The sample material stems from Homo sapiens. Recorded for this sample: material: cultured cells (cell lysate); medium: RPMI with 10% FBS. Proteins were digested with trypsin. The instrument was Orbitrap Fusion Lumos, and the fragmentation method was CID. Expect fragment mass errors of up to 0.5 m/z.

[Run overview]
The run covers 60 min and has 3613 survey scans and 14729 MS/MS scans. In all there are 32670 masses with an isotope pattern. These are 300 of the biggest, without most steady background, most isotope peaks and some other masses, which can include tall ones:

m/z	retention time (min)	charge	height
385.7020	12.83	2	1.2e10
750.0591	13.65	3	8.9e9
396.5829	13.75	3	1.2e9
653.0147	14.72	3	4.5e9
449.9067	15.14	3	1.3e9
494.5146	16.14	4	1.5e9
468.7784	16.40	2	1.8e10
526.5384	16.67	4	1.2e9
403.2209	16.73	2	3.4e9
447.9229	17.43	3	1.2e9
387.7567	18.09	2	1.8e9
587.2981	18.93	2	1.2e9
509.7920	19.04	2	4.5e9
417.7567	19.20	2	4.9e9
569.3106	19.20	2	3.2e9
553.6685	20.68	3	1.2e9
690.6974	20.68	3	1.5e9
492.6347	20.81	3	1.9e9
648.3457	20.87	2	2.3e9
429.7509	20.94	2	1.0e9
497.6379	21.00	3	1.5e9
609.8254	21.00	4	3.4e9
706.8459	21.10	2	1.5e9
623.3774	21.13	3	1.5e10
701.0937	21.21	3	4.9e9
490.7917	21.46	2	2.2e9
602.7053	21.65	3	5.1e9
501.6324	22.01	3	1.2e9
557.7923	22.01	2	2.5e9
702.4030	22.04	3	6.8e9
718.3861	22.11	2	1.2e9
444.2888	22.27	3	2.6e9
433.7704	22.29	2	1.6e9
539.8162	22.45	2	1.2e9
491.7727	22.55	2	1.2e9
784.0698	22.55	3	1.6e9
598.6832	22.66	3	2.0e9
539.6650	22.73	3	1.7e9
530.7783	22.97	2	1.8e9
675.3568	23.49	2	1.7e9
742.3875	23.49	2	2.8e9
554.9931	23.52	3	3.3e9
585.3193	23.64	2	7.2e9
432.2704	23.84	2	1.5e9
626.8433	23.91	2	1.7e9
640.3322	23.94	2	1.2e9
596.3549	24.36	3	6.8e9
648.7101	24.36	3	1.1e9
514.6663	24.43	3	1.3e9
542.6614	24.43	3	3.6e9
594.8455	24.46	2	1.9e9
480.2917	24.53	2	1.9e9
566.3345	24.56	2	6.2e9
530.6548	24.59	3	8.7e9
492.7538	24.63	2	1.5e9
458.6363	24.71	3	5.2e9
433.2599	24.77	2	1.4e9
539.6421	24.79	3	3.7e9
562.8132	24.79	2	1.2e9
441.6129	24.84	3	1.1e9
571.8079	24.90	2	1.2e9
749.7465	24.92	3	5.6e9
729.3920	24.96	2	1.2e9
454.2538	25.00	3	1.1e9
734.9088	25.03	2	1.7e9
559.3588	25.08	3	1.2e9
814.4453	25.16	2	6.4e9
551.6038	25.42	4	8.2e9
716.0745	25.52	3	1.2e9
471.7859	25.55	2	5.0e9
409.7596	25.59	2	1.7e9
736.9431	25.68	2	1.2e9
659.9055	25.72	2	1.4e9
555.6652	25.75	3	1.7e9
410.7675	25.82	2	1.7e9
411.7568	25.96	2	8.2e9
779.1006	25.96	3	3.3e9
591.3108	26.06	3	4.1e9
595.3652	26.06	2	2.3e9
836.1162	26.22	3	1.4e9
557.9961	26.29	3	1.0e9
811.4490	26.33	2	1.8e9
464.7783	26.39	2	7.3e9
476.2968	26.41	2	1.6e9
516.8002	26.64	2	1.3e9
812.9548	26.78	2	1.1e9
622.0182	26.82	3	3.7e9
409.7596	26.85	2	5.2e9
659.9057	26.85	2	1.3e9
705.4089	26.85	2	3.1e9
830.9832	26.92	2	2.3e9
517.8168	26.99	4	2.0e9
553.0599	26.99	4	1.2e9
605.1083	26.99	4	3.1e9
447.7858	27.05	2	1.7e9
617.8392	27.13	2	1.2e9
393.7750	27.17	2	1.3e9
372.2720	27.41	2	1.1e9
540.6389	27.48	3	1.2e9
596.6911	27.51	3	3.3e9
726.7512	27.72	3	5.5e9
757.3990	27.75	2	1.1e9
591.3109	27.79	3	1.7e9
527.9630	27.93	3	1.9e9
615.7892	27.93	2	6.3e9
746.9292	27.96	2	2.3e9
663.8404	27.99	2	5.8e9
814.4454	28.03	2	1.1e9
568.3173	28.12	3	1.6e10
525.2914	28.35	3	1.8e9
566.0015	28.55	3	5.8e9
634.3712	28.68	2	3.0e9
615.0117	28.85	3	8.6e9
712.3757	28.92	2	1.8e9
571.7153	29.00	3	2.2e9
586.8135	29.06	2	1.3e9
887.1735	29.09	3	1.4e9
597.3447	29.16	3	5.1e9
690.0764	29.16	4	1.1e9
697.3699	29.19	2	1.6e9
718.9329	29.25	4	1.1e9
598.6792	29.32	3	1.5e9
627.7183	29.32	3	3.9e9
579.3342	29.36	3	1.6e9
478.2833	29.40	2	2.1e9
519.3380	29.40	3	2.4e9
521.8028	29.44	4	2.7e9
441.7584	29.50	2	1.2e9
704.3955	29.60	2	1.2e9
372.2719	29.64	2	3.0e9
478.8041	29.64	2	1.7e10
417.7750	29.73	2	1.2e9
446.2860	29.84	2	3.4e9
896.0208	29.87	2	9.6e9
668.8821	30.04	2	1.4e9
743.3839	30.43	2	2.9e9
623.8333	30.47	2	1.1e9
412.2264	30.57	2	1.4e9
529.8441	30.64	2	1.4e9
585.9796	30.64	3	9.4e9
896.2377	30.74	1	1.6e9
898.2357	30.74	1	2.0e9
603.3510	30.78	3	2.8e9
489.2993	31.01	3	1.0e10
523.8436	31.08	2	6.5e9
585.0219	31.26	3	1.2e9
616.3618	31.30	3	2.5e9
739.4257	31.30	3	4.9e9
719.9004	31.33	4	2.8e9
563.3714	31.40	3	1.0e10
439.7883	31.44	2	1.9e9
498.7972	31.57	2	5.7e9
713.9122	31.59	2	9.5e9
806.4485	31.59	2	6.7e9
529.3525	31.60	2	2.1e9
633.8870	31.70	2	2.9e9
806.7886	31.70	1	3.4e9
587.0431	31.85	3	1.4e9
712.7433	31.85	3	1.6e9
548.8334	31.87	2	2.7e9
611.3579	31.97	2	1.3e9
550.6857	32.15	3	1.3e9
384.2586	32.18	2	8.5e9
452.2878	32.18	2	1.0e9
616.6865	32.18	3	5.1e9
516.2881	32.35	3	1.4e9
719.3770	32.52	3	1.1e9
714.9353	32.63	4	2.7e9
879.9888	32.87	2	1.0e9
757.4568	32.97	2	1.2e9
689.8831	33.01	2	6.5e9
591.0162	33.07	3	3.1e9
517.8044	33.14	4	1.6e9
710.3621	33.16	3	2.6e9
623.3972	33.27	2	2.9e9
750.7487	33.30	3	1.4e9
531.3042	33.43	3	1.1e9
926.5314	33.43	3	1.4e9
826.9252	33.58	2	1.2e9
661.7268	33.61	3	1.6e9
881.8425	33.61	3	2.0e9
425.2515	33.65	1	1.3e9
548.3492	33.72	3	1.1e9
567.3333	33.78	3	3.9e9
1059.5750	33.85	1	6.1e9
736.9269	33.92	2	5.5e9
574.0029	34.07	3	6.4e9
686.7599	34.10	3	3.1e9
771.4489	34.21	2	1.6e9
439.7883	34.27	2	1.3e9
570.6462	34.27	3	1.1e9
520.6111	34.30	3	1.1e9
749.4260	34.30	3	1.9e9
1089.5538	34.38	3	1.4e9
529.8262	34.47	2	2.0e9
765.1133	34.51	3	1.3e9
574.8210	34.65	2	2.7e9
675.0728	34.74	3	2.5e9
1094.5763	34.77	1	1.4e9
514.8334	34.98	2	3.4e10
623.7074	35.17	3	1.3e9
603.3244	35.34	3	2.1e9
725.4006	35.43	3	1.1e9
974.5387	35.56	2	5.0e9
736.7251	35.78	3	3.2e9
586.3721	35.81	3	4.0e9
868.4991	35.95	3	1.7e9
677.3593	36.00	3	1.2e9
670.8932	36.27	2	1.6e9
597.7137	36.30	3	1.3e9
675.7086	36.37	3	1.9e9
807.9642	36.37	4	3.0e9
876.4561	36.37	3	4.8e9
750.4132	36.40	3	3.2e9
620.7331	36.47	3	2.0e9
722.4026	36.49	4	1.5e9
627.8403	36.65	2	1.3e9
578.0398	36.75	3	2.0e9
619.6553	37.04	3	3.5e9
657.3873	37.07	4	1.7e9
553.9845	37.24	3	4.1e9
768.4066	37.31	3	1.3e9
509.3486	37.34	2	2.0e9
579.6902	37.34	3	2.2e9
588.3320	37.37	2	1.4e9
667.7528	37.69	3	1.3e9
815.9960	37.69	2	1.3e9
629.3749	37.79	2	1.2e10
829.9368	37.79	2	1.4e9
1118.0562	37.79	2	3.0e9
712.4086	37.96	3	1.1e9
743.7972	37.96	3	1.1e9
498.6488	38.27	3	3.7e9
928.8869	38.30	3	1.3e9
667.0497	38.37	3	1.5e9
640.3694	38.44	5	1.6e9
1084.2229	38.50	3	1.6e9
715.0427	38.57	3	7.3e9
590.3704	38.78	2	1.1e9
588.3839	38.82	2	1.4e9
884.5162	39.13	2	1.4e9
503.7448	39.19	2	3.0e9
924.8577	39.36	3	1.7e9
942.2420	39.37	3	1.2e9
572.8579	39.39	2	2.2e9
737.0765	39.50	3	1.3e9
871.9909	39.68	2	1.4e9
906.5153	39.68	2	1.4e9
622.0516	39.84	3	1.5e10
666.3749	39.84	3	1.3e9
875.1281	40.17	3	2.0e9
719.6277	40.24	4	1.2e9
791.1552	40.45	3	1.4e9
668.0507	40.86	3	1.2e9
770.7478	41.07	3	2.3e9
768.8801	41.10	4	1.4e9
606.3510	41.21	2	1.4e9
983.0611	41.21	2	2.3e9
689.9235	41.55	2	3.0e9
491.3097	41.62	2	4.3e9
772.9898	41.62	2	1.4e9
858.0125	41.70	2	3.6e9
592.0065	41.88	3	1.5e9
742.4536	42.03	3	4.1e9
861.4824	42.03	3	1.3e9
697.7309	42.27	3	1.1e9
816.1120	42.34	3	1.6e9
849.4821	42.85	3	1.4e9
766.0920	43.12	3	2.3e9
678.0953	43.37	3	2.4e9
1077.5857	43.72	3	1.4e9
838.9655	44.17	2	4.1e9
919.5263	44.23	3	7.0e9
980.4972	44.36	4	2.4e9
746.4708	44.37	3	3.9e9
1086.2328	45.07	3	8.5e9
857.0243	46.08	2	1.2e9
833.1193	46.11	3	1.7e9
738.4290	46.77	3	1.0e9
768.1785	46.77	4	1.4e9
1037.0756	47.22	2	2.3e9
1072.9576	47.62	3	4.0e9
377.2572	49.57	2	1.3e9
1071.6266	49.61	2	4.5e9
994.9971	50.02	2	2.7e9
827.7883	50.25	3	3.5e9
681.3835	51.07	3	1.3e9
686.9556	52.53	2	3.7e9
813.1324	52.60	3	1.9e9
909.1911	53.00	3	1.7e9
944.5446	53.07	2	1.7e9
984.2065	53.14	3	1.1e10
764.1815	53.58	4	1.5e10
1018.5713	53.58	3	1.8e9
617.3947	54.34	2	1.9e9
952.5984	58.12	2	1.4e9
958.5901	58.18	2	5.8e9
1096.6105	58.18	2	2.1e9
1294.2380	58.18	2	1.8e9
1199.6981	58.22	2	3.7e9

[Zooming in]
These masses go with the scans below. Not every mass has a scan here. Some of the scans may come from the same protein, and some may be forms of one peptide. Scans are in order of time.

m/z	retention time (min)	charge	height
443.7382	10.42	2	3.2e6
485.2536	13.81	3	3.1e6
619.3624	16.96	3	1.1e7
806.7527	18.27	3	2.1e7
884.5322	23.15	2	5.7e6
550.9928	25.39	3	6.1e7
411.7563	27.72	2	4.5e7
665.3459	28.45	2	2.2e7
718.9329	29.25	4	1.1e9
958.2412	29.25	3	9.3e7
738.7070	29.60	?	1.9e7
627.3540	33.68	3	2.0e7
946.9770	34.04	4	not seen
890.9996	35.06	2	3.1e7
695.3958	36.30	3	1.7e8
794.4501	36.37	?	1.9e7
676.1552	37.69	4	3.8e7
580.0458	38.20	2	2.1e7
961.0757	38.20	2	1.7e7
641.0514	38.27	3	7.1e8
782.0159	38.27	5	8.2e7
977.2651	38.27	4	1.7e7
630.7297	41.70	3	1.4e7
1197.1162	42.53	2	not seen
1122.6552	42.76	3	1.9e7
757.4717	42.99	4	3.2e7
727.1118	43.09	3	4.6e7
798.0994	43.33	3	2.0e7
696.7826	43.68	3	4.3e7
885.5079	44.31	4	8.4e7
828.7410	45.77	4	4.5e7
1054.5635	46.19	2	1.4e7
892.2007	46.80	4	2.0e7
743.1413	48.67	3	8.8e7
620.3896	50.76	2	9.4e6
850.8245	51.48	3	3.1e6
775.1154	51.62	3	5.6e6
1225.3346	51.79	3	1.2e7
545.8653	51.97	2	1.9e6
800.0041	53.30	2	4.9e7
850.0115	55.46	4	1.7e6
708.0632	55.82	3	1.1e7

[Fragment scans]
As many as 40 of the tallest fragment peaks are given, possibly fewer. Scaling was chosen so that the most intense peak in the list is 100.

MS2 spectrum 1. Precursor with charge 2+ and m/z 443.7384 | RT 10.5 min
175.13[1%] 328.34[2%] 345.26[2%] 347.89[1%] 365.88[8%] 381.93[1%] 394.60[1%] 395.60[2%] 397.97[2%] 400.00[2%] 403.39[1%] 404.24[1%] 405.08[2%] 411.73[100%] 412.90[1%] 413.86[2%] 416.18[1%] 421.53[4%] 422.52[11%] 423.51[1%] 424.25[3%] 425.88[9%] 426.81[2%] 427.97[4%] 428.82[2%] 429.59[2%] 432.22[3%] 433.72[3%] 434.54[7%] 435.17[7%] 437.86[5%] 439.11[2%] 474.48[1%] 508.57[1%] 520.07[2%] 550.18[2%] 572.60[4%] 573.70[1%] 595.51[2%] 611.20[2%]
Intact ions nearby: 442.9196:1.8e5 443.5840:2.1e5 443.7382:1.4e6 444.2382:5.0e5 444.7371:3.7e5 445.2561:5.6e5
Candidate sequences: no confident match

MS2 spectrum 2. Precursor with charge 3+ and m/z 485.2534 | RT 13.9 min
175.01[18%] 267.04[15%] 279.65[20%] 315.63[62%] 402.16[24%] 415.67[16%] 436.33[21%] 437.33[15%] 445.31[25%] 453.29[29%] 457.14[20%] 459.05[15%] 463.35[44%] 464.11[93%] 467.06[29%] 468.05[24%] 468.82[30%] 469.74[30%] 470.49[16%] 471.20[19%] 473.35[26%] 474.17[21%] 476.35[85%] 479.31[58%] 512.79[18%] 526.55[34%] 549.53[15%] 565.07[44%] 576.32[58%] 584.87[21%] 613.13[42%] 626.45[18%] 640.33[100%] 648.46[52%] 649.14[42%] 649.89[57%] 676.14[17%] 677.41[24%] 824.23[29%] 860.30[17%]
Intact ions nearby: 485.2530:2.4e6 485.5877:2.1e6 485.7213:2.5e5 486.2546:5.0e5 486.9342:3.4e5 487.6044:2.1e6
Candidate sequences:
1) [TMT6plex]-ERDMQYVQR: 0.99
Annotated peaks:
y(1) 175.01
b(3) 2+ 315.63
y(3) 402.16
b(5)-H2O 2+ 436.33
b(5) 2+ 445.31
y(7) 2+ 470.49
prec-H2O 3+ 479.31
b(6) 2+ 526.55
y(4) 565.07
b(7) 2+ 576.32
b(3)-NH3 613.13
b(8) 2+ 640.33
y(6) 824.23

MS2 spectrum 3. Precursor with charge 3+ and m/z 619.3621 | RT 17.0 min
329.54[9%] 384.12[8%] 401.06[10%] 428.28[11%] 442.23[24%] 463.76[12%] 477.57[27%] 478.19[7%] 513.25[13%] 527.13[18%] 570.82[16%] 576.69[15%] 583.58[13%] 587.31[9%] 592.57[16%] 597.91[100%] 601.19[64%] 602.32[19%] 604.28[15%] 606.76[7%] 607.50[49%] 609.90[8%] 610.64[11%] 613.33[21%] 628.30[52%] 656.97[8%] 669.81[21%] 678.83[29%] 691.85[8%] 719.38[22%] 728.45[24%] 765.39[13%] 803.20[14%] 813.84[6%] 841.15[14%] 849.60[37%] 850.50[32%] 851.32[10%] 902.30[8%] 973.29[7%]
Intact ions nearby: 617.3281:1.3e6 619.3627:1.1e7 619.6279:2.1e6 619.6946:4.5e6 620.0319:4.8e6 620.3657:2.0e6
Candidate sequences:
1) [TMT6plex]-K[TMT6plex]APQAVSDTVPER: 0.99
Annotated peaks:
y(3)-NH3 384.12
y(3) 401.06
b(4) 2+ 442.23
b(7) 2+ 570.82
b(1) 587.31
y(5) 601.19
y(5) isotope 602.32
b(8) 2+ 628.30
b(9) 2+ 678.83
b(10)-H2O 2+ 719.38
b(10) 2+ 728.45
y(7) 803.20
y(8) 902.30
y(9) 973.29

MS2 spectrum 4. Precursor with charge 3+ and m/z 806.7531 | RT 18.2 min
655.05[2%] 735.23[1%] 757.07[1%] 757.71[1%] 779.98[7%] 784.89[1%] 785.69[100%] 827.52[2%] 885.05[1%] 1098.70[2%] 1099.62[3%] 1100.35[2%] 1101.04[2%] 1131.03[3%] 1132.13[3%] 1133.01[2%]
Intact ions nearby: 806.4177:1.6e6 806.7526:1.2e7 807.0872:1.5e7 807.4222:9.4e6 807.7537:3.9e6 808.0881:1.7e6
Candidate sequences:
1) [TMT6plex]-GSFETAK[TMT6plex]EC[Carbamidomethyl]GQM[Oxidation]QNK[TMT6plex]: 0.90
Annotated peaks: -

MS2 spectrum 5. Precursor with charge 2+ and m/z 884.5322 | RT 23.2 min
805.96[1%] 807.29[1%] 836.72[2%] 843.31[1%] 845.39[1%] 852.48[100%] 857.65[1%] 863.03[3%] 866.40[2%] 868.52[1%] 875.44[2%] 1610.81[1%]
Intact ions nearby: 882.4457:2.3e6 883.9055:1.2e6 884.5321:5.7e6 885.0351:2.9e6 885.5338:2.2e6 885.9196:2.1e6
Candidate sequences:
1) [TMT6plex]-K[TMT6plex]EESISLM[Oxidation]K[TMT6plex]: 0.90
Annotated peaks:
y(5) 836.72
prec-H2O 2+ 875.44

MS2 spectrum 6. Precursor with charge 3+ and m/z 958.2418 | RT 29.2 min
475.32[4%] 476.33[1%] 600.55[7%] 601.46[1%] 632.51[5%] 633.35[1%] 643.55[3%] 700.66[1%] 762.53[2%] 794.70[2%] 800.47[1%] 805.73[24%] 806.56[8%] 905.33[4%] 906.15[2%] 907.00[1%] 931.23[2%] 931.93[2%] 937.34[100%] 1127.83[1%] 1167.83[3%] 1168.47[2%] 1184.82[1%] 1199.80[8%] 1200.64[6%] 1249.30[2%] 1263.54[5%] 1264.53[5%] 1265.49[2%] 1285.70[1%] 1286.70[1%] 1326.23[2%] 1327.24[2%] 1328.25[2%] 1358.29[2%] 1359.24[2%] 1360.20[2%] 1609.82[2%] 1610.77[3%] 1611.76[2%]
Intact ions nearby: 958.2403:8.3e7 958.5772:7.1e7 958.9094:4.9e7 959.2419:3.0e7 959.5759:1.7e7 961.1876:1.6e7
Candidate sequences:
1) [TMT6plex]-M[Oxidation]EIATK[TMT6plex]DPLNPIK[TMT6plex]QDVK[TMT6plex]: 0.90
Annotated peaks:
y(2) 475.32
y(2) isotope 476.33
b(7) 2+ 632.51
y(7) 2+ 643.55
y(10) 2+ 805.73
b(15) 2+ 1199.80
b(7) 1263.54
y(10) 1609.82

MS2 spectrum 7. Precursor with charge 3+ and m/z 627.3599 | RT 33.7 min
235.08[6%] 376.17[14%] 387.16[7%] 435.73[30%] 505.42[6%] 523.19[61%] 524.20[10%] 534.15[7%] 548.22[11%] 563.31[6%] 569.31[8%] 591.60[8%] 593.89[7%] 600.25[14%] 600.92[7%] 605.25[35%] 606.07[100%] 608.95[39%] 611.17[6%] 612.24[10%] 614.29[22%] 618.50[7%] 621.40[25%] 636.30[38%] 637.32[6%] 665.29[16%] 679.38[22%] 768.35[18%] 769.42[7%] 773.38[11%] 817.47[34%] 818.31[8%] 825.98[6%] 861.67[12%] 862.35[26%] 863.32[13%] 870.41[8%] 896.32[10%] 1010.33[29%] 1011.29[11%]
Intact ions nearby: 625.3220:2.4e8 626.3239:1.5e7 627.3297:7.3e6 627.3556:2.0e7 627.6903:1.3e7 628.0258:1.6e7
Candidate sequences:
1) [TMT6plex]-DFIYQNPHIFK[TMT6plex]: 0.90
Annotated peaks:
y(1) 376.17
y(4) 2+ 387.16
y(5) 2+ 435.73
y(2) 523.19
y(2) isotope 524.20
b(3) 605.25
b(8)-NH3 2+ or b(8)-H2O 2+ 614.29
prec-H2O 3+ 621.40
y(3) 636.30
y(3) isotope 637.32
b(9) 2+ 679.38
b(4) or y(10) 2+ 768.35
y(4) 773.38
y(5) 870.41
b(5) 896.32
b(6) 1010.33
b(6) isotope 1011.29

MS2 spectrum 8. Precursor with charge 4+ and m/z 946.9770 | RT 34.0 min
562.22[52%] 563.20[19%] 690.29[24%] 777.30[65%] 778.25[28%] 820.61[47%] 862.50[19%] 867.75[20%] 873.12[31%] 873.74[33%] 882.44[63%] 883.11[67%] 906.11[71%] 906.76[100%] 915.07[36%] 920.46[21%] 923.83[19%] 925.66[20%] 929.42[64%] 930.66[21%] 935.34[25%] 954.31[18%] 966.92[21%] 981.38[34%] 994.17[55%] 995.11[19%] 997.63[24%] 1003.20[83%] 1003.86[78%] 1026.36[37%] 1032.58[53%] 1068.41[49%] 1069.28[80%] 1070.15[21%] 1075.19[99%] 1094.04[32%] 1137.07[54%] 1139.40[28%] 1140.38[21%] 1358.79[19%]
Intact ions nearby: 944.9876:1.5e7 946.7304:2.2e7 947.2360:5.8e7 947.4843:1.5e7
Candidate sequences: not identified

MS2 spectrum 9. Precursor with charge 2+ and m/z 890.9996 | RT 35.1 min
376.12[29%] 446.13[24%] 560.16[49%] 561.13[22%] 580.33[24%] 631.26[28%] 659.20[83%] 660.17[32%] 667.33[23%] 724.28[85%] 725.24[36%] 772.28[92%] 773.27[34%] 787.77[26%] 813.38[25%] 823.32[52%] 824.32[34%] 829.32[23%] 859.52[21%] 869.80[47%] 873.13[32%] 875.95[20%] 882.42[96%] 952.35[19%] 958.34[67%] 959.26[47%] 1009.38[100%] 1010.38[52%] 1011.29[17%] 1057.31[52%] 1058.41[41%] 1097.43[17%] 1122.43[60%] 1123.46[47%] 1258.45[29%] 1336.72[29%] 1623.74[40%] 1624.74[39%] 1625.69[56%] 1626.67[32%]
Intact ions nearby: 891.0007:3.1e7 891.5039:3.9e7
Candidate sequences:
1) [TMT6plex]-SENVLGEVGSGFK[TMT6plex]: 0.99
Annotated peaks:
y(1) 376.12
b(2) 446.13
b(3) 560.16
b(3) isotope 561.13
y(3) 580.33
a(4) 631.26
b(4) 659.20
b(4) isotope 660.17
y(4) 667.33
y(5) 724.28
y(5) isotope 725.24
b(5) 772.28
b(5) isotope 773.27
y(6) 823.32
y(6) isotope 824.32
b(6) 829.32
y(7) 952.35
b(7) 958.34
b(7) isotope 959.26
y(8) 1009.38
y(8) isotope 1010.38
b(8) 1057.31
b(8) isotope 1058.41
b(9)-NH3 1097.43
y(9) 1122.43
y(9) isotope 1123.46
b(11) 1258.45

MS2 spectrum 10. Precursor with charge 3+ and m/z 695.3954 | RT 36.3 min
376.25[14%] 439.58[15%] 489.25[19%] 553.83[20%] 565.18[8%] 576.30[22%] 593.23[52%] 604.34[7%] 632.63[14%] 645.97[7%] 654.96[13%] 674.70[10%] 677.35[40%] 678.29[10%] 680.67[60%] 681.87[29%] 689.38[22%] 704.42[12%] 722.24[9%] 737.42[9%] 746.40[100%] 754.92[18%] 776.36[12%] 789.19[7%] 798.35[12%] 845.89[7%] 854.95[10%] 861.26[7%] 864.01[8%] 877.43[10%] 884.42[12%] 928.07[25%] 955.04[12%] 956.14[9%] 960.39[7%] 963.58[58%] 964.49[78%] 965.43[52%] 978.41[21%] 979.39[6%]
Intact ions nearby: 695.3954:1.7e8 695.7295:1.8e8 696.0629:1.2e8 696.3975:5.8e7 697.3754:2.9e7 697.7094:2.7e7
Candidate sequences:
1) [TMT6plex]-SFEERVETTVTSLK[TMT6plex]: 0.99
Annotated peaks:
y(1) 376.25
b(5) 2+ or y(6) 2+ 439.58
y(2) 489.25
b(7) 2+ 553.83
a(3) 565.18
y(3) 576.30
b(3) 593.23
b(9)-H2O 2+ 645.97
b(9) 2+ 654.96
y(4) 677.35
y(4) isotope 678.29
prec-H2O 3+ 689.38
b(10) 2+ 704.42
b(4) 722.24
y(11)-H2O 2+ 737.42
y(11) 2+ 746.40
b(11) 2+ 754.92
y(5) 776.36
b(12) 2+ 798.35
b(13)-H2O 2+ 845.89
b(13) 2+ 854.95
b(5)-NH3 861.26
y(6) 877.43
y(13) 2+ 884.42
b(6)-NH3 960.39
y(7) 978.41
y(7) isotope 979.39

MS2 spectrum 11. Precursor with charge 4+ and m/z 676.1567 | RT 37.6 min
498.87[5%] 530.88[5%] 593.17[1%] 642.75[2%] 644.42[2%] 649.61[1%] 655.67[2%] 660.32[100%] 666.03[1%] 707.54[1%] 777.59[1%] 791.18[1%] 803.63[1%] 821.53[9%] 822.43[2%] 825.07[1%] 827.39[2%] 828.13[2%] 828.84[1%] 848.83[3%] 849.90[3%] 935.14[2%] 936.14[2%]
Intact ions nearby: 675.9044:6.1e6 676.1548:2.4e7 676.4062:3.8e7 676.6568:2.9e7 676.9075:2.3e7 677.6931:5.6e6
Candidate sequences:
1) [TMT6plex]-TLAEIAK[TMT6plex]VELDNM[Oxidation]PLRGK[TMT6plex]: 0.90
Annotated peaks:
y(7) 2+ 530.88
b(4) 644.42
b(11) 2+ 821.53

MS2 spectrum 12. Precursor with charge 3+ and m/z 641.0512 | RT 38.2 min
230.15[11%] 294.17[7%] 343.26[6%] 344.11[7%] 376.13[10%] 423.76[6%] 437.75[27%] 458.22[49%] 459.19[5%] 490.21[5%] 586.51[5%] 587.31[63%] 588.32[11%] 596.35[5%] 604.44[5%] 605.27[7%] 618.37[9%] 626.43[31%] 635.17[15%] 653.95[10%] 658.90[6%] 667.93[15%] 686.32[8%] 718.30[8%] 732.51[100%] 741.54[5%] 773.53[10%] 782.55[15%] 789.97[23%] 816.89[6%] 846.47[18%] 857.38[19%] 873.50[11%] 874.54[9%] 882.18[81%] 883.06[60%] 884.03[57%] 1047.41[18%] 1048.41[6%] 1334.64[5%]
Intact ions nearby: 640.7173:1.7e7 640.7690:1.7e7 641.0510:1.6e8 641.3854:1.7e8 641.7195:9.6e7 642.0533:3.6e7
Candidate sequences:
1) [TMT6plex]-LDFLRPYTVPNK[TMT6plex]: 0.99
Annotated peaks:
y(3) 2+ 294.17
b(1) 343.26
y(4) 2+ 344.11
y(1) 376.13
b(5) 2+ 437.75
b(2) 458.22
b(2) isotope 459.19
y(2) 490.21
y(3) 587.31
y(3) isotope 588.32
b(3) 605.27
b(8) 2+ 618.37
prec-H2O 3+ 635.17
b(9) 2+ 667.93
y(4) 686.32
b(4) 718.30
y(10) 2+ 732.51
b(11) 2+ 773.53
y(11) 2+ 789.97
a(5) 846.47
b(5)-NH3 857.38
y(7) 1047.41
y(7) isotope 1048.41
b(9) 1334.64

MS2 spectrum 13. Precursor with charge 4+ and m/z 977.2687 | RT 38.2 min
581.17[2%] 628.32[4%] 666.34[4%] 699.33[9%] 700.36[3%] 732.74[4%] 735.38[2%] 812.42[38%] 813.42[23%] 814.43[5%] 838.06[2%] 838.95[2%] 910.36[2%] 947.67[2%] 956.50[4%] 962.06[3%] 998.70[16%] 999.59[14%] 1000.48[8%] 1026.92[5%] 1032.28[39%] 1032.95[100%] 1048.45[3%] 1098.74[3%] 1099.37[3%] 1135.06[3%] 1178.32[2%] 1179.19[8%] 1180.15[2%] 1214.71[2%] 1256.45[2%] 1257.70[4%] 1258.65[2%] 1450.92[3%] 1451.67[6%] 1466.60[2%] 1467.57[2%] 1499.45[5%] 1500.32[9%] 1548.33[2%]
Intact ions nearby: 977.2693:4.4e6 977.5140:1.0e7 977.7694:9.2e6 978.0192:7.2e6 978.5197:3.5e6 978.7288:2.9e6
Candidate sequences:
1) [TMT6plex]-AIVDALPPPC[Carbamidomethyl]ESAC[Carbamidomethyl]TVPTDVDK[TMT6plex]WFHHQK[TMT6plex]: 0.90
Annotated peaks:
b(4) 628.32
b(5) 699.33
b(5) isotope 700.36
b(6) 812.42
b(6) isotope 813.42
y(17) 3+ 838.95
y(12) 2+ 998.70
y(22) 3+ 1032.28
y(14) 2+ 1098.74
y(17) 2+ 1257.70
y(21) 2+ 1499.45

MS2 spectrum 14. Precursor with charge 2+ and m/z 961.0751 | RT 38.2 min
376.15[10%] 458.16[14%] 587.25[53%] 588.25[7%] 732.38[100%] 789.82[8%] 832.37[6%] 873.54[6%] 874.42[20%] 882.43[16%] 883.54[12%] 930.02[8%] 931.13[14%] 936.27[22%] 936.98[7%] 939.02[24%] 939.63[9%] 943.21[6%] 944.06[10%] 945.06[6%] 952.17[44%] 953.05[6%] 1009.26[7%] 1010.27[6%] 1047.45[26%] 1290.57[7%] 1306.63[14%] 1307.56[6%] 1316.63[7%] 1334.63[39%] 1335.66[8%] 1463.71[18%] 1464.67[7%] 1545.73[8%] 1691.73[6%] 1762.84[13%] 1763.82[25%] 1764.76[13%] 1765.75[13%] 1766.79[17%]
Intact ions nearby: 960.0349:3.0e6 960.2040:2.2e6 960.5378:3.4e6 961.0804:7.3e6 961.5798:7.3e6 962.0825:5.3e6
The same neutral mass as scan 12, at another charge and at about the same time. Recurring here: scan 12's b(2), b(9), y(1), y(3), y(7), y(10) 2+ and y(11) 2+.
Candidate sequences:
1) [TMT6plex]-LDFLRPYTVPNK[TMT6plex]: 0.99
Annotated peaks:
y(1) 376.15
b(2) 458.16
y(3) 587.25
y(10) 2+ 732.38
y(11) 2+ 789.82
b(5) 874.42
prec-H2O 2+ 952.17
y(7) 1047.45
a(9) 1306.63
b(9) 1334.63
b(9) isotope 1335.66
y(10) 1463.71
y(10) isotope 1464.67
b(11) 1545.73

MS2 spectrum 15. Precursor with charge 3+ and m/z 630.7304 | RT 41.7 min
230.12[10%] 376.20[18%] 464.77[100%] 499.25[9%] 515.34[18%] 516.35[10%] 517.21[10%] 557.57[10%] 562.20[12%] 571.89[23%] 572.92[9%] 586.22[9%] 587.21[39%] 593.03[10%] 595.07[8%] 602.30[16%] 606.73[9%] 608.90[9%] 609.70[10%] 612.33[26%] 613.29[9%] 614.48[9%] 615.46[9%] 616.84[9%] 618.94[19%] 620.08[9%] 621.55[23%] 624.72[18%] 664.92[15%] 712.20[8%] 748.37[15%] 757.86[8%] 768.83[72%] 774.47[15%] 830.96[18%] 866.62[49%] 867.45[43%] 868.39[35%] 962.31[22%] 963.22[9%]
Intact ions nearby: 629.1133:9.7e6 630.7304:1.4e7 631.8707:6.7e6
Candidate sequences:
1) [TMT6plex]-LLK[TMT6plex]DTLDAWK[TMT6plex]: 0.99
Annotated peaks:
y(1) 376.20
b(4) 2+ 464.77
b(5) 2+ 515.34
y(2) 562.20
b(6) 2+ 571.89
prec-H2O 3+ 624.72
b(8) 2+ 664.92
y(4) 748.37
b(9) 2+ 757.86
y(9) 2+ 774.47
y(6) 962.31
y(6) isotope 963.22

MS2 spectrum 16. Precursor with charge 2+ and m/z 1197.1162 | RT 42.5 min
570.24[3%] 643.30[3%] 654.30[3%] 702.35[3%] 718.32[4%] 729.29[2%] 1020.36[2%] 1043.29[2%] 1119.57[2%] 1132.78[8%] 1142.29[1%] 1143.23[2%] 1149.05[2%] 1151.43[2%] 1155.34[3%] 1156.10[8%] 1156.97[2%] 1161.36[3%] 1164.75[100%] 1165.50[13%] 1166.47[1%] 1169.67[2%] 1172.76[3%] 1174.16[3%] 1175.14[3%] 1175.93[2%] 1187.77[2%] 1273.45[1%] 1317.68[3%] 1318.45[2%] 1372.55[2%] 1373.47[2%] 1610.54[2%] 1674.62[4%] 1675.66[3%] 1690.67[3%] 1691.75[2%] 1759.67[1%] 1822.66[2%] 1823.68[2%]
Candidate sequences:
1) [TMT6plex]-QLVTSM[Oxidation]DVTETNVFFYPR picked at isotope +1: 0.85
2) other: 0.15
Annotated peaks:
b(3) 570.24
a(4) 643.30
b(4)-NH3 654.30
y(5) 729.29
b(7) 1020.36
y(9)-NH3 1155.34
y(11) 1372.55
y(11) isotope 1373.47

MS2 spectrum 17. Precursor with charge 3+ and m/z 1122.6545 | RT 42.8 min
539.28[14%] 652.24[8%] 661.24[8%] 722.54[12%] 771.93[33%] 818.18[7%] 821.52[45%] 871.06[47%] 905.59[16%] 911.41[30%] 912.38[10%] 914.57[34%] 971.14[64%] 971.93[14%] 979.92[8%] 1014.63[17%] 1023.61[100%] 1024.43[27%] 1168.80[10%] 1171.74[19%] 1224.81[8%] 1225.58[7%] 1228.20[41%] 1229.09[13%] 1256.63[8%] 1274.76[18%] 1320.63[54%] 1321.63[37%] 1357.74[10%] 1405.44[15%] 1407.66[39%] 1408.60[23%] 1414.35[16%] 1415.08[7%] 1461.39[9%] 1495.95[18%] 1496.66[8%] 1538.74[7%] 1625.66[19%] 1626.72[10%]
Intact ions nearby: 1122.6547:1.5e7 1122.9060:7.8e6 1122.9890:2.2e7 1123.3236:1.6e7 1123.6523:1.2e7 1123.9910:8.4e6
Candidate sequences:
1) [TMT6plex]-EK[TMT6plex]ISALQSAGVVVSMSPAQLGTTIYK[TMT6plex]: 0.99
Annotated peaks:
y(2) 539.28
y(3) 652.24
y(10) 2+ 661.24
b(10) 2+ 722.54
b(11) 2+ 771.93
b(12) 2+ 821.52
b(13) 2+ 871.06
b(14)-H2O 2+ 905.59
y(6) 911.41
b(14) 2+ 914.57
b(15)-H2O 2+ 971.14
b(15) 2+ 979.92
b(16)-H2O 2+ 1014.63
b(16) 2+ 1023.61
b(19) 2+ 1171.74
b(20) 2+ 1228.20
b(21) 2+ 1256.63
y(10) 1320.63
y(10) isotope 1321.63
b(23) 2+ 1357.74
b(24)-H2O 2+ 1405.44
y(11) 1407.66
y(11) isotope 1408.60
b(24) 2+ 1414.35
b(25) 2+ 1495.95
y(12) 1538.74
y(13) 1625.66
y(13) isotope 1626.72

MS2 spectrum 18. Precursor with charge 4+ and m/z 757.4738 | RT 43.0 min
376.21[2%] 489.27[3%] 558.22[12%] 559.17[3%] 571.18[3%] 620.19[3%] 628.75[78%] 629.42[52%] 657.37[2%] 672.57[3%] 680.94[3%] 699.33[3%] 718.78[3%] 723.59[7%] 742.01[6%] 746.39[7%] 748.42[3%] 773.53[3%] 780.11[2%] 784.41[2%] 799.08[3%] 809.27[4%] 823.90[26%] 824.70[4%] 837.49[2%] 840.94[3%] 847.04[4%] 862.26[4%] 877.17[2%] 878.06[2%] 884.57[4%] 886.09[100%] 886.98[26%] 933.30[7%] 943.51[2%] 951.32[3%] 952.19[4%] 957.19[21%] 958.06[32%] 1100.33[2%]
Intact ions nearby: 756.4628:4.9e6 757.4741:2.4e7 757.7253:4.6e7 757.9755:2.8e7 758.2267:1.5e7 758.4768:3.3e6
Candidate sequences:
1) [TMT6plex]-NVDILK[TMT6plex]DPETVK[TMT6plex]QLGSILK[TMT6plex]: 0.99
Annotated peaks:
y(1) 376.21
y(2) 489.27
b(3) 558.22
b(3) isotope 559.17
b(7) 2+ 628.75
b(9) 2+ 742.01
y(5) 746.39
b(5) 784.41
y(16) 3+ 823.90
y(11) 2+ 837.49
y(12) 2+ 886.09
y(13) 2+ 943.51

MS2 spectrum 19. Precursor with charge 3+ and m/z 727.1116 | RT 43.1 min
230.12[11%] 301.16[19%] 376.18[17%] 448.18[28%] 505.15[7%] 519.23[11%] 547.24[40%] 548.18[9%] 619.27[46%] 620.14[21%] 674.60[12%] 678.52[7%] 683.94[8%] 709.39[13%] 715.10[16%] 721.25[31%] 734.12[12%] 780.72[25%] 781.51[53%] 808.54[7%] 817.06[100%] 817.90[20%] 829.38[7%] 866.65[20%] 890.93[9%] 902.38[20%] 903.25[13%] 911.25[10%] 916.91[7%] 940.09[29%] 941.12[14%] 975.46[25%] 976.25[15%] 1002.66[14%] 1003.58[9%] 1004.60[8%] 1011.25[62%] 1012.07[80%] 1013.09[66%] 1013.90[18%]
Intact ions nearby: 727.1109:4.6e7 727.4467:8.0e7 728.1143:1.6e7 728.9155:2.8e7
Candidate sequences:
1) [TMT6plex]-AFVPAILFK[TMT6plex]DNEK[TMT6plex]: 0.99
Annotated peaks:
b(1) 301.16
y(1) 376.18
b(2) 448.18
y(2) 505.15
a(3) 519.23
b(3) 547.24
b(3) isotope 548.18
y(3) 619.27
y(3) isotope 620.14
prec-H2O 3+ 721.25
b(10) 2+ 780.72
y(10) 2+ 817.06
y(11) 2+ 866.65
b(12) 2+ 902.38
y(12) 2+ 940.09

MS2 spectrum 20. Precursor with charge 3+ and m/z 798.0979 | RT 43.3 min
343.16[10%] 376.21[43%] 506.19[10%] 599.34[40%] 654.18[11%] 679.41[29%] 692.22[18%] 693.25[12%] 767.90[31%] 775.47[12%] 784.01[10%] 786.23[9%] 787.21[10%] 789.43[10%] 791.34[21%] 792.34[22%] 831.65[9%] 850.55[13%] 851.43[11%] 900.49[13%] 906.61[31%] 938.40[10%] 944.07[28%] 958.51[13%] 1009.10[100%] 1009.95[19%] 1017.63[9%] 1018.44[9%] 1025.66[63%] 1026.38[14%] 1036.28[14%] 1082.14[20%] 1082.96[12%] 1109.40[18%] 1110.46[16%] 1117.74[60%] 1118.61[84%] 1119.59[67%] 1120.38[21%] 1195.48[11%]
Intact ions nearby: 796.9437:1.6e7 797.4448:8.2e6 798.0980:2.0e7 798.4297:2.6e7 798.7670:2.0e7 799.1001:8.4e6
Candidate sequences:
1) [TMT6plex]-LYSVVFQEIC[Carbamidomethyl]NRYDK[TMT6plex]: 0.99
Annotated peaks:
b(1) 343.16
y(1) 376.21
b(2) 506.19
y(7) 2+ 599.34
y(3) 654.18
b(4) 692.22
b(5) 791.34
y(12) 2+ 900.49
b(6) 938.40
y(13) 2+ 944.07
b(14) 2+ 1009.10
y(14) 2+ 1025.66
b(8) 1195.48

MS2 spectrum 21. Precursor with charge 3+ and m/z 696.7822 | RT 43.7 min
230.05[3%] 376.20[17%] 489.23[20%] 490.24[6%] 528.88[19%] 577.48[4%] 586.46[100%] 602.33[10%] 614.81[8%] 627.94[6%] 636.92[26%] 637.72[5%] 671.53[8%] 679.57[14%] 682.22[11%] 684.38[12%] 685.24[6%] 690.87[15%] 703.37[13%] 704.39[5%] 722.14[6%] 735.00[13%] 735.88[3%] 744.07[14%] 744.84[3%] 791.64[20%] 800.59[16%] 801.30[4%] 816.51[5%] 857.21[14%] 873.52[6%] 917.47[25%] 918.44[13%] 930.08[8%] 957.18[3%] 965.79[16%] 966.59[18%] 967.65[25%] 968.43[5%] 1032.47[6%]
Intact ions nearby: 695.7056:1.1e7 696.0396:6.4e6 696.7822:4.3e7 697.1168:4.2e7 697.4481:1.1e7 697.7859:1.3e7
Candidate sequences:
1) [TMT6plex]-LNK[TMT6plex]LEDTITLIK[TMT6plex]: 0.99
Annotated peaks:
y(1) 376.20
y(2) 489.23
y(2) isotope 490.24
b(5) 2+ 528.88
b(6) 2+ 586.46
y(3) 602.33
b(7)-H2O 2+ 627.94
b(7) 2+ 636.92
b(8)-H2O 2+ 684.38
prec-H2O 3+ 690.87
y(4) 703.37
y(4) isotope 704.39
b(9)-H2O 2+ 735.00
b(9) 2+ 744.07
b(10)-H2O 2+ 791.64
b(10) 2+ 800.59
b(11) 2+ 857.21
y(11) 2+ 873.52
y(6) 917.47
y(6) isotope 918.44
y(7) 1032.47

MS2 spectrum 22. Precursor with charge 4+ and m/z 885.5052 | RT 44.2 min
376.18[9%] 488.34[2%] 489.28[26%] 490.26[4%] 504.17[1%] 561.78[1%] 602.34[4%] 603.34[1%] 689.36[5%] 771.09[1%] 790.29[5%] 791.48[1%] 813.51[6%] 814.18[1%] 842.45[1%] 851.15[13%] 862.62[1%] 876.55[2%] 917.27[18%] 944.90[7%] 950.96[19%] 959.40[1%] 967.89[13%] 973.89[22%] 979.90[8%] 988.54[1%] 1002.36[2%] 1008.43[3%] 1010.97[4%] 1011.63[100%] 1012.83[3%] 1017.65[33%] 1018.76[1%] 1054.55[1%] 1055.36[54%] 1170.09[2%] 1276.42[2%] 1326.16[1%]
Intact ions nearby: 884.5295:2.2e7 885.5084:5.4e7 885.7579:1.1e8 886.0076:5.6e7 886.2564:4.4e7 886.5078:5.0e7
Candidate sequences: no peptide assigned

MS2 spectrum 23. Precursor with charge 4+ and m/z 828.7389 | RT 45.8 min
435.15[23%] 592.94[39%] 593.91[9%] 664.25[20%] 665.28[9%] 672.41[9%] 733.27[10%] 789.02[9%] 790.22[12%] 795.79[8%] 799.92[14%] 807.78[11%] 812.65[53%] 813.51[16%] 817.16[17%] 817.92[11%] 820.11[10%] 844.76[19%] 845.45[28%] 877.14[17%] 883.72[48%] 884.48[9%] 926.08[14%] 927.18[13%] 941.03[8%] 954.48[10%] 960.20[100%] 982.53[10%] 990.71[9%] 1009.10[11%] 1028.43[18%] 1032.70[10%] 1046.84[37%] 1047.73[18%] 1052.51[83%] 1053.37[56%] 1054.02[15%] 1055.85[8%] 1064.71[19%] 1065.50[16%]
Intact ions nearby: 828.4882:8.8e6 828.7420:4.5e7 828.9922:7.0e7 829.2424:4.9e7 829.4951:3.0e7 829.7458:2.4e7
Candidate sequences:
1) [TMT6plex]-LQLNEK[TMT6plex]PVQDLNIVLK[TMT6plex]DNDFLR: 0.90
Annotated peaks:
y(3) 435.15
b(6) 2+ 592.94
y(5) 664.25
y(5) isotope 665.28
b(10) 2+ 812.65
y(12) 2+ or b(16) 3+ 845.45
b(17) 3+ 883.72
b(12) 2+ 926.08
b(19) 3+ 960.20
b(13) 2+ 982.53
b(20) 3+ 1009.10
b(21) 3+ 1046.84
y(16) 2+ 1064.71

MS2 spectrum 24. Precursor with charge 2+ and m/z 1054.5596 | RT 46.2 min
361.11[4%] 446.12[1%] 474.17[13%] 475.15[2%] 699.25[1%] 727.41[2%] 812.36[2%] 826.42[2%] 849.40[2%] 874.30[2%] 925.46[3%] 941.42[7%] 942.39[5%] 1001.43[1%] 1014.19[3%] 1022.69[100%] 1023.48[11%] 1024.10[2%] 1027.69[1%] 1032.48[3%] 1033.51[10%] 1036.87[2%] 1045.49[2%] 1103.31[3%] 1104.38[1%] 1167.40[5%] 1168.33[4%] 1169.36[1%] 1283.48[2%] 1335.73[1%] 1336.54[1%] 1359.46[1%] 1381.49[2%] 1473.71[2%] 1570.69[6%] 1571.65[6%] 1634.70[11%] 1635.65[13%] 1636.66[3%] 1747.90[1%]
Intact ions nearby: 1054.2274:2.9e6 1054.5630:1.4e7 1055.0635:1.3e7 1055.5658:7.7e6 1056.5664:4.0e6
Candidate sequences:
1) [TMT6plex]-MIPGVVDTGLFINM[Oxidation]AER: 0.90
Annotated peaks:
b(1) 361.11
b(2) 474.17
b(2) isotope 475.15
b(6) 826.42
b(7) 941.42
prec-H2O 2+ 1045.49
y(10) 1167.40
y(10) isotope 1168.33
y(12) 1381.49
y(15) 1634.70
y(15) isotope 1635.65

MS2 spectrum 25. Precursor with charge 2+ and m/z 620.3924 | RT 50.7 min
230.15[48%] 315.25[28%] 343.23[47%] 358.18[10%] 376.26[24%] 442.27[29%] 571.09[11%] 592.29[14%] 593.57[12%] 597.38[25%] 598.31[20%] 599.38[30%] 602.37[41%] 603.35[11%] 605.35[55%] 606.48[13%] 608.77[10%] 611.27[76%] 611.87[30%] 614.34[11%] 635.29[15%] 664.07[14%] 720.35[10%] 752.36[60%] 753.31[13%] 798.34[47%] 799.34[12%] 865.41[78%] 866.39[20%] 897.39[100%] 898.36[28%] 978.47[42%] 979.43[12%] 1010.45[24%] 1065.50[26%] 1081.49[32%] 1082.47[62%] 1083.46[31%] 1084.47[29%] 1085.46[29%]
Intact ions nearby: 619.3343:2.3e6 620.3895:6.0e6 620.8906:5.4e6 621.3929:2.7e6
Candidate sequences:
1) [TMT6plex]-IVYFILSR: 0.99
Annotated peaks:
a(1) 315.25
b(1) 343.23
y(3)-NH3 358.18
b(2) 442.27
b(3) 605.35
b(3) isotope 606.48
prec-H2O 2+ 611.27
y(5) 635.29
b(4) 752.36
b(4) isotope 753.31
y(6) 798.34
y(6) isotope 799.34
b(5) 865.41
b(5) isotope 866.39
y(7) 897.39
y(7) isotope 898.36
b(6) 978.47
b(6) isotope 979.43
b(7) 1065.50

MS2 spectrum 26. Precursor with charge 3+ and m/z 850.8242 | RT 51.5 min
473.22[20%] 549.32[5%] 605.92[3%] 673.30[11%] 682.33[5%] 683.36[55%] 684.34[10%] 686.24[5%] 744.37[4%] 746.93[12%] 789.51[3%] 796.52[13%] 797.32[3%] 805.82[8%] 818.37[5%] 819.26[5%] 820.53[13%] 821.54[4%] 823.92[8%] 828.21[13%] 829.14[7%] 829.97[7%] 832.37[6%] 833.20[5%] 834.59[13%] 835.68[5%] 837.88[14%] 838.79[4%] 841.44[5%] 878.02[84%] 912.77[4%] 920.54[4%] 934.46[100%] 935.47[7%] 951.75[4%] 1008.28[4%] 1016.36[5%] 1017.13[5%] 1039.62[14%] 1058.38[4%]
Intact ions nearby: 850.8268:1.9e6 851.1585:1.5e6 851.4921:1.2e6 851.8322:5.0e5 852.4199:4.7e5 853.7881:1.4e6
Candidate sequences:
1) [TMT6plex]-RGQDLLGNVYFFDIPLPK[TMT6plex]: 0.90
Annotated peaks:
y(2) 473.22
b(10) 2+ 673.30
y(4) 683.36
y(4) isotope 684.34
b(4) 686.24
b(11) 2+ 746.93
y(5) 796.52
y(5) isotope 797.32
b(12) 2+ 820.53
b(13) 2+ 878.02
b(14) 2+ 934.46
b(16) 2+ 1039.62

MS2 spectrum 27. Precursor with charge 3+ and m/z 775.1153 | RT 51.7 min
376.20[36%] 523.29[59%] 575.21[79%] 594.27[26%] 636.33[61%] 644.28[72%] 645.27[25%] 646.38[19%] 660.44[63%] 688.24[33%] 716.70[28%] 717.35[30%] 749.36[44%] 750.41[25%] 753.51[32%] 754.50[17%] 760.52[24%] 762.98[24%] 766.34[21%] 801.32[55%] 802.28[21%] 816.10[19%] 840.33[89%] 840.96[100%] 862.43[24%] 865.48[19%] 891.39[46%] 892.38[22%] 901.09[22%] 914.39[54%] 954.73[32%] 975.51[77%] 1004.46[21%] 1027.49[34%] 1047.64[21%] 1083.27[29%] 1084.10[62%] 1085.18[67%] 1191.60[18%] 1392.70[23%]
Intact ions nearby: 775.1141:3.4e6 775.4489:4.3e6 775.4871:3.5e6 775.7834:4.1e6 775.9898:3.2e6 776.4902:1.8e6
Candidate sequences:
1) [TMT6plex]-WLDYLRNELPTVAFK[TMT6plex]: 0.99
Annotated peaks:
y(1) 376.20
y(2) 523.29
y(3) 594.27
b(3) 644.28
b(3) isotope 645.27
b(8) 2+ 660.44
b(9) 2+ 717.35
b(11) 2+ 816.10
y(12) 2+ 840.96
b(12) 2+ 865.48
y(6) 891.39
y(6) isotope 892.38
b(13) 2+ 901.09
y(14) 2+ 954.73
y(7) 1004.46

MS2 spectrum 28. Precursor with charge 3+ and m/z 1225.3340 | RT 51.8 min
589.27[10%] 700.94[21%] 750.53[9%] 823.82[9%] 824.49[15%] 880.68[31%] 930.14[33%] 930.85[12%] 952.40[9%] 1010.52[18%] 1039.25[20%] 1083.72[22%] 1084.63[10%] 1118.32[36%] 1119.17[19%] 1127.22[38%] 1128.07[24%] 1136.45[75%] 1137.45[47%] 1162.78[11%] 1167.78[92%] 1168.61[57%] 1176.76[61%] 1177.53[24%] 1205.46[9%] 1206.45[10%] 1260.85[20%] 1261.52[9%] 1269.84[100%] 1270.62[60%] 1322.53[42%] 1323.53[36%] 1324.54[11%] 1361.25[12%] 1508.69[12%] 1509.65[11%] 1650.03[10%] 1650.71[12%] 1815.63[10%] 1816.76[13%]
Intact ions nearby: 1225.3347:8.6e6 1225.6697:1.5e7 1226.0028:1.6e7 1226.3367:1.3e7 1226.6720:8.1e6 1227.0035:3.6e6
Candidate sequences:
1) [TMT6plex]-LRPLSYPQTDVFLVC[Carbamidomethyl]FSVVSPSSFENVK[TMT6plex]: 0.99
Annotated peaks:
y(3) 589.27
b(10) 2+ 700.94
b(11) 2+ 750.53
b(12) 2+ 823.82
b(13) 2+ 880.68
b(14) 2+ 930.14
y(6) 952.40
b(15) 2+ 1010.52
y(7) 1039.25
b(16) 2+ 1083.72
b(17) 2+ 1127.22
y(8) 1136.45
b(18) 2+ 1176.76
y(9)-H2O 1205.46
y(9)-NH3 1206.45
b(20) 2+ 1269.84
y(10) 1322.53
y(10) isotope 1323.53
y(12) 1508.69
y(12) isotope 1509.65
b(27) 2+ 1650.03
y(14) 1815.63
y(14) isotope 1816.76

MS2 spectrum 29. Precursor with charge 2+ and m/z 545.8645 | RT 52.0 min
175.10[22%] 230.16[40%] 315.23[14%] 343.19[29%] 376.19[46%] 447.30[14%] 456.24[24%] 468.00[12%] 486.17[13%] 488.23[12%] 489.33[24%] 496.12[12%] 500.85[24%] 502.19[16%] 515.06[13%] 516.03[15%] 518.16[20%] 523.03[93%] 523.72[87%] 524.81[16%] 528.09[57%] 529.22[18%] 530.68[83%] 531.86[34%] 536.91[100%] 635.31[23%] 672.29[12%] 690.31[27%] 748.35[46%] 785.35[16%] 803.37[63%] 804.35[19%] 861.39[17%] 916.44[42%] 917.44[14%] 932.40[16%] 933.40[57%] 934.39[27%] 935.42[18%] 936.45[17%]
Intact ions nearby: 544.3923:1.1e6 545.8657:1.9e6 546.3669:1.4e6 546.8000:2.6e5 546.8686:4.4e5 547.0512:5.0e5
Candidate sequences:
1) [TMT6plex]-LIFSLLR: 0.75
2) [TMT6plex]-ILFSILR: 0.25
Annotated peaks (first sequence):
y(1) 175.10
a(1) 315.23
b(1) 343.19
b(2) 456.24
y(4) 488.23
prec-H2O 2+ 536.91
y(5) 635.31
b(4)-H2O 672.29
b(4) 690.31
y(6) 748.35
b(5)-H2O 785.35
b(5) 803.37
b(5) isotope 804.35
b(6) 916.44
b(6) isotope 917.44

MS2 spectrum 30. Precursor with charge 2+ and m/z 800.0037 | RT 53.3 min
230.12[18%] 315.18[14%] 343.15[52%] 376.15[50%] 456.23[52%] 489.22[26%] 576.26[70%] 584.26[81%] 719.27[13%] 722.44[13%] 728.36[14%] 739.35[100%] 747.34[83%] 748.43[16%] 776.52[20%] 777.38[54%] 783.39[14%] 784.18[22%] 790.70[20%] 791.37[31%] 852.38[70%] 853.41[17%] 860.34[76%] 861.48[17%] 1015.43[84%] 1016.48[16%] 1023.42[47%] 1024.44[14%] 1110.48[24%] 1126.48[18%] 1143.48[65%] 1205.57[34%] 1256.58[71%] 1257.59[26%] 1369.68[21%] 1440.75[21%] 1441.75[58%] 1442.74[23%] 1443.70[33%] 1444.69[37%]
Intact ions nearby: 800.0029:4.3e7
Candidate sequences:
1) [TMT6plex]-LLQYLYSLK[TMT6plex]: 0.99
Annotated peaks:
a(1) 315.18
b(1) 343.15
y(1) 376.15
b(2) 456.23
y(2) 489.22
y(3) 576.26
b(3) 584.26
a(4) 719.27
y(4) 739.35
b(4) 747.34
b(4) isotope 748.43
prec-H2O 2+ 790.70
y(5) 852.38
y(5) isotope 853.41
b(5) 860.34
b(5) isotope 861.48
y(6) 1015.43
y(6) isotope 1016.48
b(6) 1023.42
b(6) isotope 1024.44
b(7) 1110.48
y(7)-NH3 1126.48
y(7) 1143.48
b(8)-H2O 1205.57
y(8) 1256.58
y(8) isotope 1257.59

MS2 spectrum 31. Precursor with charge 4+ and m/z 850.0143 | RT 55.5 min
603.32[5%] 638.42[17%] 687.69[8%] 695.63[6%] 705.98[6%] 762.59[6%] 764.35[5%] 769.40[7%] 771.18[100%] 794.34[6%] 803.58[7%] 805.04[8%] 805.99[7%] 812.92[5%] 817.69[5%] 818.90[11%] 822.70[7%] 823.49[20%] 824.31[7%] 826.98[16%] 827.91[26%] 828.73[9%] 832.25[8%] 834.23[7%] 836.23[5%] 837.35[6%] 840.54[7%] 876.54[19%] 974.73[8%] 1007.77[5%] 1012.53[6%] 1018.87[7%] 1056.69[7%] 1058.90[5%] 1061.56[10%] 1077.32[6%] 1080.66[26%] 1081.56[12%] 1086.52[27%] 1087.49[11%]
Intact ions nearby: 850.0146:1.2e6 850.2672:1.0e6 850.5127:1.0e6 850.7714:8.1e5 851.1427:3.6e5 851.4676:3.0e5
Candidate sequences:
1) [TMT6plex]-LLSFLK[TMT6plex]DVYVDSK[TMT6plex]DPVSSLQVK[TMT6plex]: 0.99
Annotated peaks:
y(3) 603.32
b(7) 2+ 638.42
b(14) 3+ 771.18
b(10) 2+ 818.90
y(11) 2+ 823.49
b(11) 2+ 876.54
y(15) 2+ 1061.56
y(8) 1086.52
y(8) isotope 1087.49

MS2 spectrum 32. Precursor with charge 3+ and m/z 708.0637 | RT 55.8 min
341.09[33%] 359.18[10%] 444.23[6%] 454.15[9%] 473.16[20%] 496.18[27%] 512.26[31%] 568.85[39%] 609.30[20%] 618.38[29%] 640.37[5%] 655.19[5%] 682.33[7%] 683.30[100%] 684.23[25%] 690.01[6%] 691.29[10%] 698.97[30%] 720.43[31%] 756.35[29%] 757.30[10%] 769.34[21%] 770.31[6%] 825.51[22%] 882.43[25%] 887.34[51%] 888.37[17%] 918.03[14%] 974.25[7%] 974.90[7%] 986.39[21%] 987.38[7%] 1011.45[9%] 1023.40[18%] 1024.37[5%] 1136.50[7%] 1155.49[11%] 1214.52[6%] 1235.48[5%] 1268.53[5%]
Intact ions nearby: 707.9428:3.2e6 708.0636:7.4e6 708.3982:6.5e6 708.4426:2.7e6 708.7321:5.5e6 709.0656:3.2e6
Candidate sequences:
1) [TMT6plex]-QDPLPQDLVMFLHALR: 0.99
Annotated peaks:
y(3)-H2O 341.09
y(3) 359.18
y(7) 2+ 444.23
b(2) 473.16
y(4) 496.18
b(7) 2+ or y(13)-H2O 3+ 512.26
b(8) 2+ 568.85
y(5) 609.30
b(9) 2+ 618.38
b(4) 683.30
b(4) isotope 684.23
y(12) 2+ 720.43
y(6) 756.35
y(14) 2+ 825.51
b(13) 2+ 882.43
y(7) 887.34
y(7) isotope 888.37
b(14) 2+ 918.03
b(15) 2+ 974.90
y(8) 986.39
y(8) isotope 987.38
b(7) 1023.40
b(7) isotope 1024.37
b(8) 1136.50
y(10) 1214.52
b(9) 1235.48

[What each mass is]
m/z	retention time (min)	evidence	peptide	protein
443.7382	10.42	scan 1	unknown	-
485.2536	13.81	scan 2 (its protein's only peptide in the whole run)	[TMT6plex]-ERDMQYVQR	ZNF622 (rests on one peptide)
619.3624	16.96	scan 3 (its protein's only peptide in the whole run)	[TMT6plex]-K[TMT6plex]APQAVSDTVPER	ELL2 (rests on one peptide)
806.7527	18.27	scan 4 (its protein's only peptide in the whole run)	[TMT6plex]-GSFETAK[TMT6plex]EC[Carbamidomethyl]GQM[Oxidation]QNK[TMT6plex]	UBXN7 (rests on one peptide)
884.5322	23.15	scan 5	[TMT6plex]-K[TMT6plex]EESISLM[Oxidation]K[TMT6plex]	SMC3
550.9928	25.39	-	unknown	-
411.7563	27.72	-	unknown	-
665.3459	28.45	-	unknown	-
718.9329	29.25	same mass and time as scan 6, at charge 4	[TMT6plex]-M[Oxidation]EIATK[TMT6plex]DPLNPIK[TMT6plex]QDVK[TMT6plex]	PPA1
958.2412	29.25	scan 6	[TMT6plex]-M[Oxidation]EIATK[TMT6plex]DPLNPIK[TMT6plex]QDVK[TMT6plex]	PPA1
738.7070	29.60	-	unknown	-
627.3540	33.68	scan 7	[TMT6plex]-DFIYQNPHIFK[TMT6plex]	PRMT3
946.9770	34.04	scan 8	unknown	-
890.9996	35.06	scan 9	[TMT6plex]-SENVLGEVGSGFK[TMT6plex]	ACADVL
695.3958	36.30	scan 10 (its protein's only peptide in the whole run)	[TMT6plex]-SFEERVETTVTSLK[TMT6plex]	TPD52L1 (rests on one peptide)
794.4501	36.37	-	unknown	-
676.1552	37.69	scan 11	[TMT6plex]-TLAEIAK[TMT6plex]VELDNM[Oxidation]PLRGK[TMT6plex]	NONO
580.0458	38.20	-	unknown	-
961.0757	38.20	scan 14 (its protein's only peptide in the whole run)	[TMT6plex]-LDFLRPYTVPNK[TMT6plex]	PSMB7 (rests on one peptide)
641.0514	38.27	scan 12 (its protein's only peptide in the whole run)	[TMT6plex]-LDFLRPYTVPNK[TMT6plex]	PSMB7 (rests on one peptide)
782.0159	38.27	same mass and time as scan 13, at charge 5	[TMT6plex]-AIVDALPPPC[Carbamidomethyl]ESAC[Carbamidomethyl]TVPTDVDK[TMT6plex]WFHHQK[TMT6plex]	PPA1
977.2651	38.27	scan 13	[TMT6plex]-AIVDALPPPC[Carbamidomethyl]ESAC[Carbamidomethyl]TVPTDVDK[TMT6plex]WFHHQK[TMT6plex]	PPA1
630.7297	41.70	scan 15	[TMT6plex]-LLK[TMT6plex]DTLDAWK[TMT6plex]	DNAJC13
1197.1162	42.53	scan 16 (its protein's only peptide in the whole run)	[TMT6plex]-QLVTSM[Oxidation]DVTETNVFFYPR picked at isotope +1	SEC24C (rests on one peptide)
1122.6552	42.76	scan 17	[TMT6plex]-EK[TMT6plex]ISALQSAGVVVSMSPAQLGTTIYK[TMT6plex]	SUCLG1
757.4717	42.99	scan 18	[TMT6plex]-NVDILK[TMT6plex]DPETVK[TMT6plex]QLGSILK[TMT6plex]	XPO1
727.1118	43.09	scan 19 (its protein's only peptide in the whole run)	[TMT6plex]-AFVPAILFK[TMT6plex]DNEK[TMT6plex]	UPF2 (rests on one peptide)
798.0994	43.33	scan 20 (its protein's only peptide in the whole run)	[TMT6plex]-LYSVVFQEIC[Carbamidomethyl]NRYDK[TMT6plex]	PUDP (rests on one peptide)
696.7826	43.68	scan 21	[TMT6plex]-LNK[TMT6plex]LEDTITLIK[TMT6plex]	PRMT3
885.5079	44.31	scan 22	unknown	-
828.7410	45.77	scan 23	[TMT6plex]-LQLNEK[TMT6plex]PVQDLNIVLK[TMT6plex]DNDFLR	RPUSD2
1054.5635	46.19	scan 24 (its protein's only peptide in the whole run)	[TMT6plex]-MIPGVVDTGLFINM[Oxidation]AER	RPIA (rests on one peptide)
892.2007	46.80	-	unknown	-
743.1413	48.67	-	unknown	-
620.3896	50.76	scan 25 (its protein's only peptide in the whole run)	[TMT6plex]-IVYFILSR	ANO6 (rests on one peptide)
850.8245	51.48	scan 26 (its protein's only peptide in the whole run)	[TMT6plex]-RGQDLLGNVYFFDIPLPK[TMT6plex]	DDX60L (rests on one peptide)
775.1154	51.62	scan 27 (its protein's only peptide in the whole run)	[TMT6plex]-WLDYLRNELPTVAFK[TMT6plex]	GNL3L (rests on one peptide)
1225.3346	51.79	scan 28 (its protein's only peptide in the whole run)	[TMT6plex]-LRPLSYPQTDVFLVC[Carbamidomethyl]FSVVSPSSFENVK[TMT6plex]	CDC42 (rests on one peptide)
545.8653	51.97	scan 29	[TMT6plex]-LIFSLLR (I or L uncertain)	DNAJC13 (or a close relative)
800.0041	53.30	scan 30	[TMT6plex]-LLQYLYSLK[TMT6plex]	FNTB
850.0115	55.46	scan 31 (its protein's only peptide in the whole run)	[TMT6plex]-LLSFLK[TMT6plex]DVYVDSK[TMT6plex]DPVSSLQVK[TMT6plex]	NDUFAF4 (rests on one peptide)
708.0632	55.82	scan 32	[TMT6plex]-QDPLPQDLVMFLHALR	RPUSD2

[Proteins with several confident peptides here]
- Scans 6 and 13: 2 peptides of Inorganic pyrophosphatase (PPA1, Q15181). These scans cover residues 58-74 and 261-288 of its 289 residues.
- Scans 7 and 21: 2 peptides of Protein arginine N-methyltransferase 3 (PRMT3, O60678). These scans cover residues 245-255 and 299-310 of its 531 residues.
- Scans 15 and 29: 2 peptides of DnaJ homolog subfamily C member 13 (DNAJC13, O75165). These scans cover residues 1278-1287 and 1776-1782 of its 2243 residues. 1 of the peptides could also come from a close relative.
- Scans 23 and 32: 2 peptides of Pseudouridylate synthase RPUSD2 (RPUSD2, Q8IZ73). These scans cover residues 187-208 and 507-522 of its 545 residues.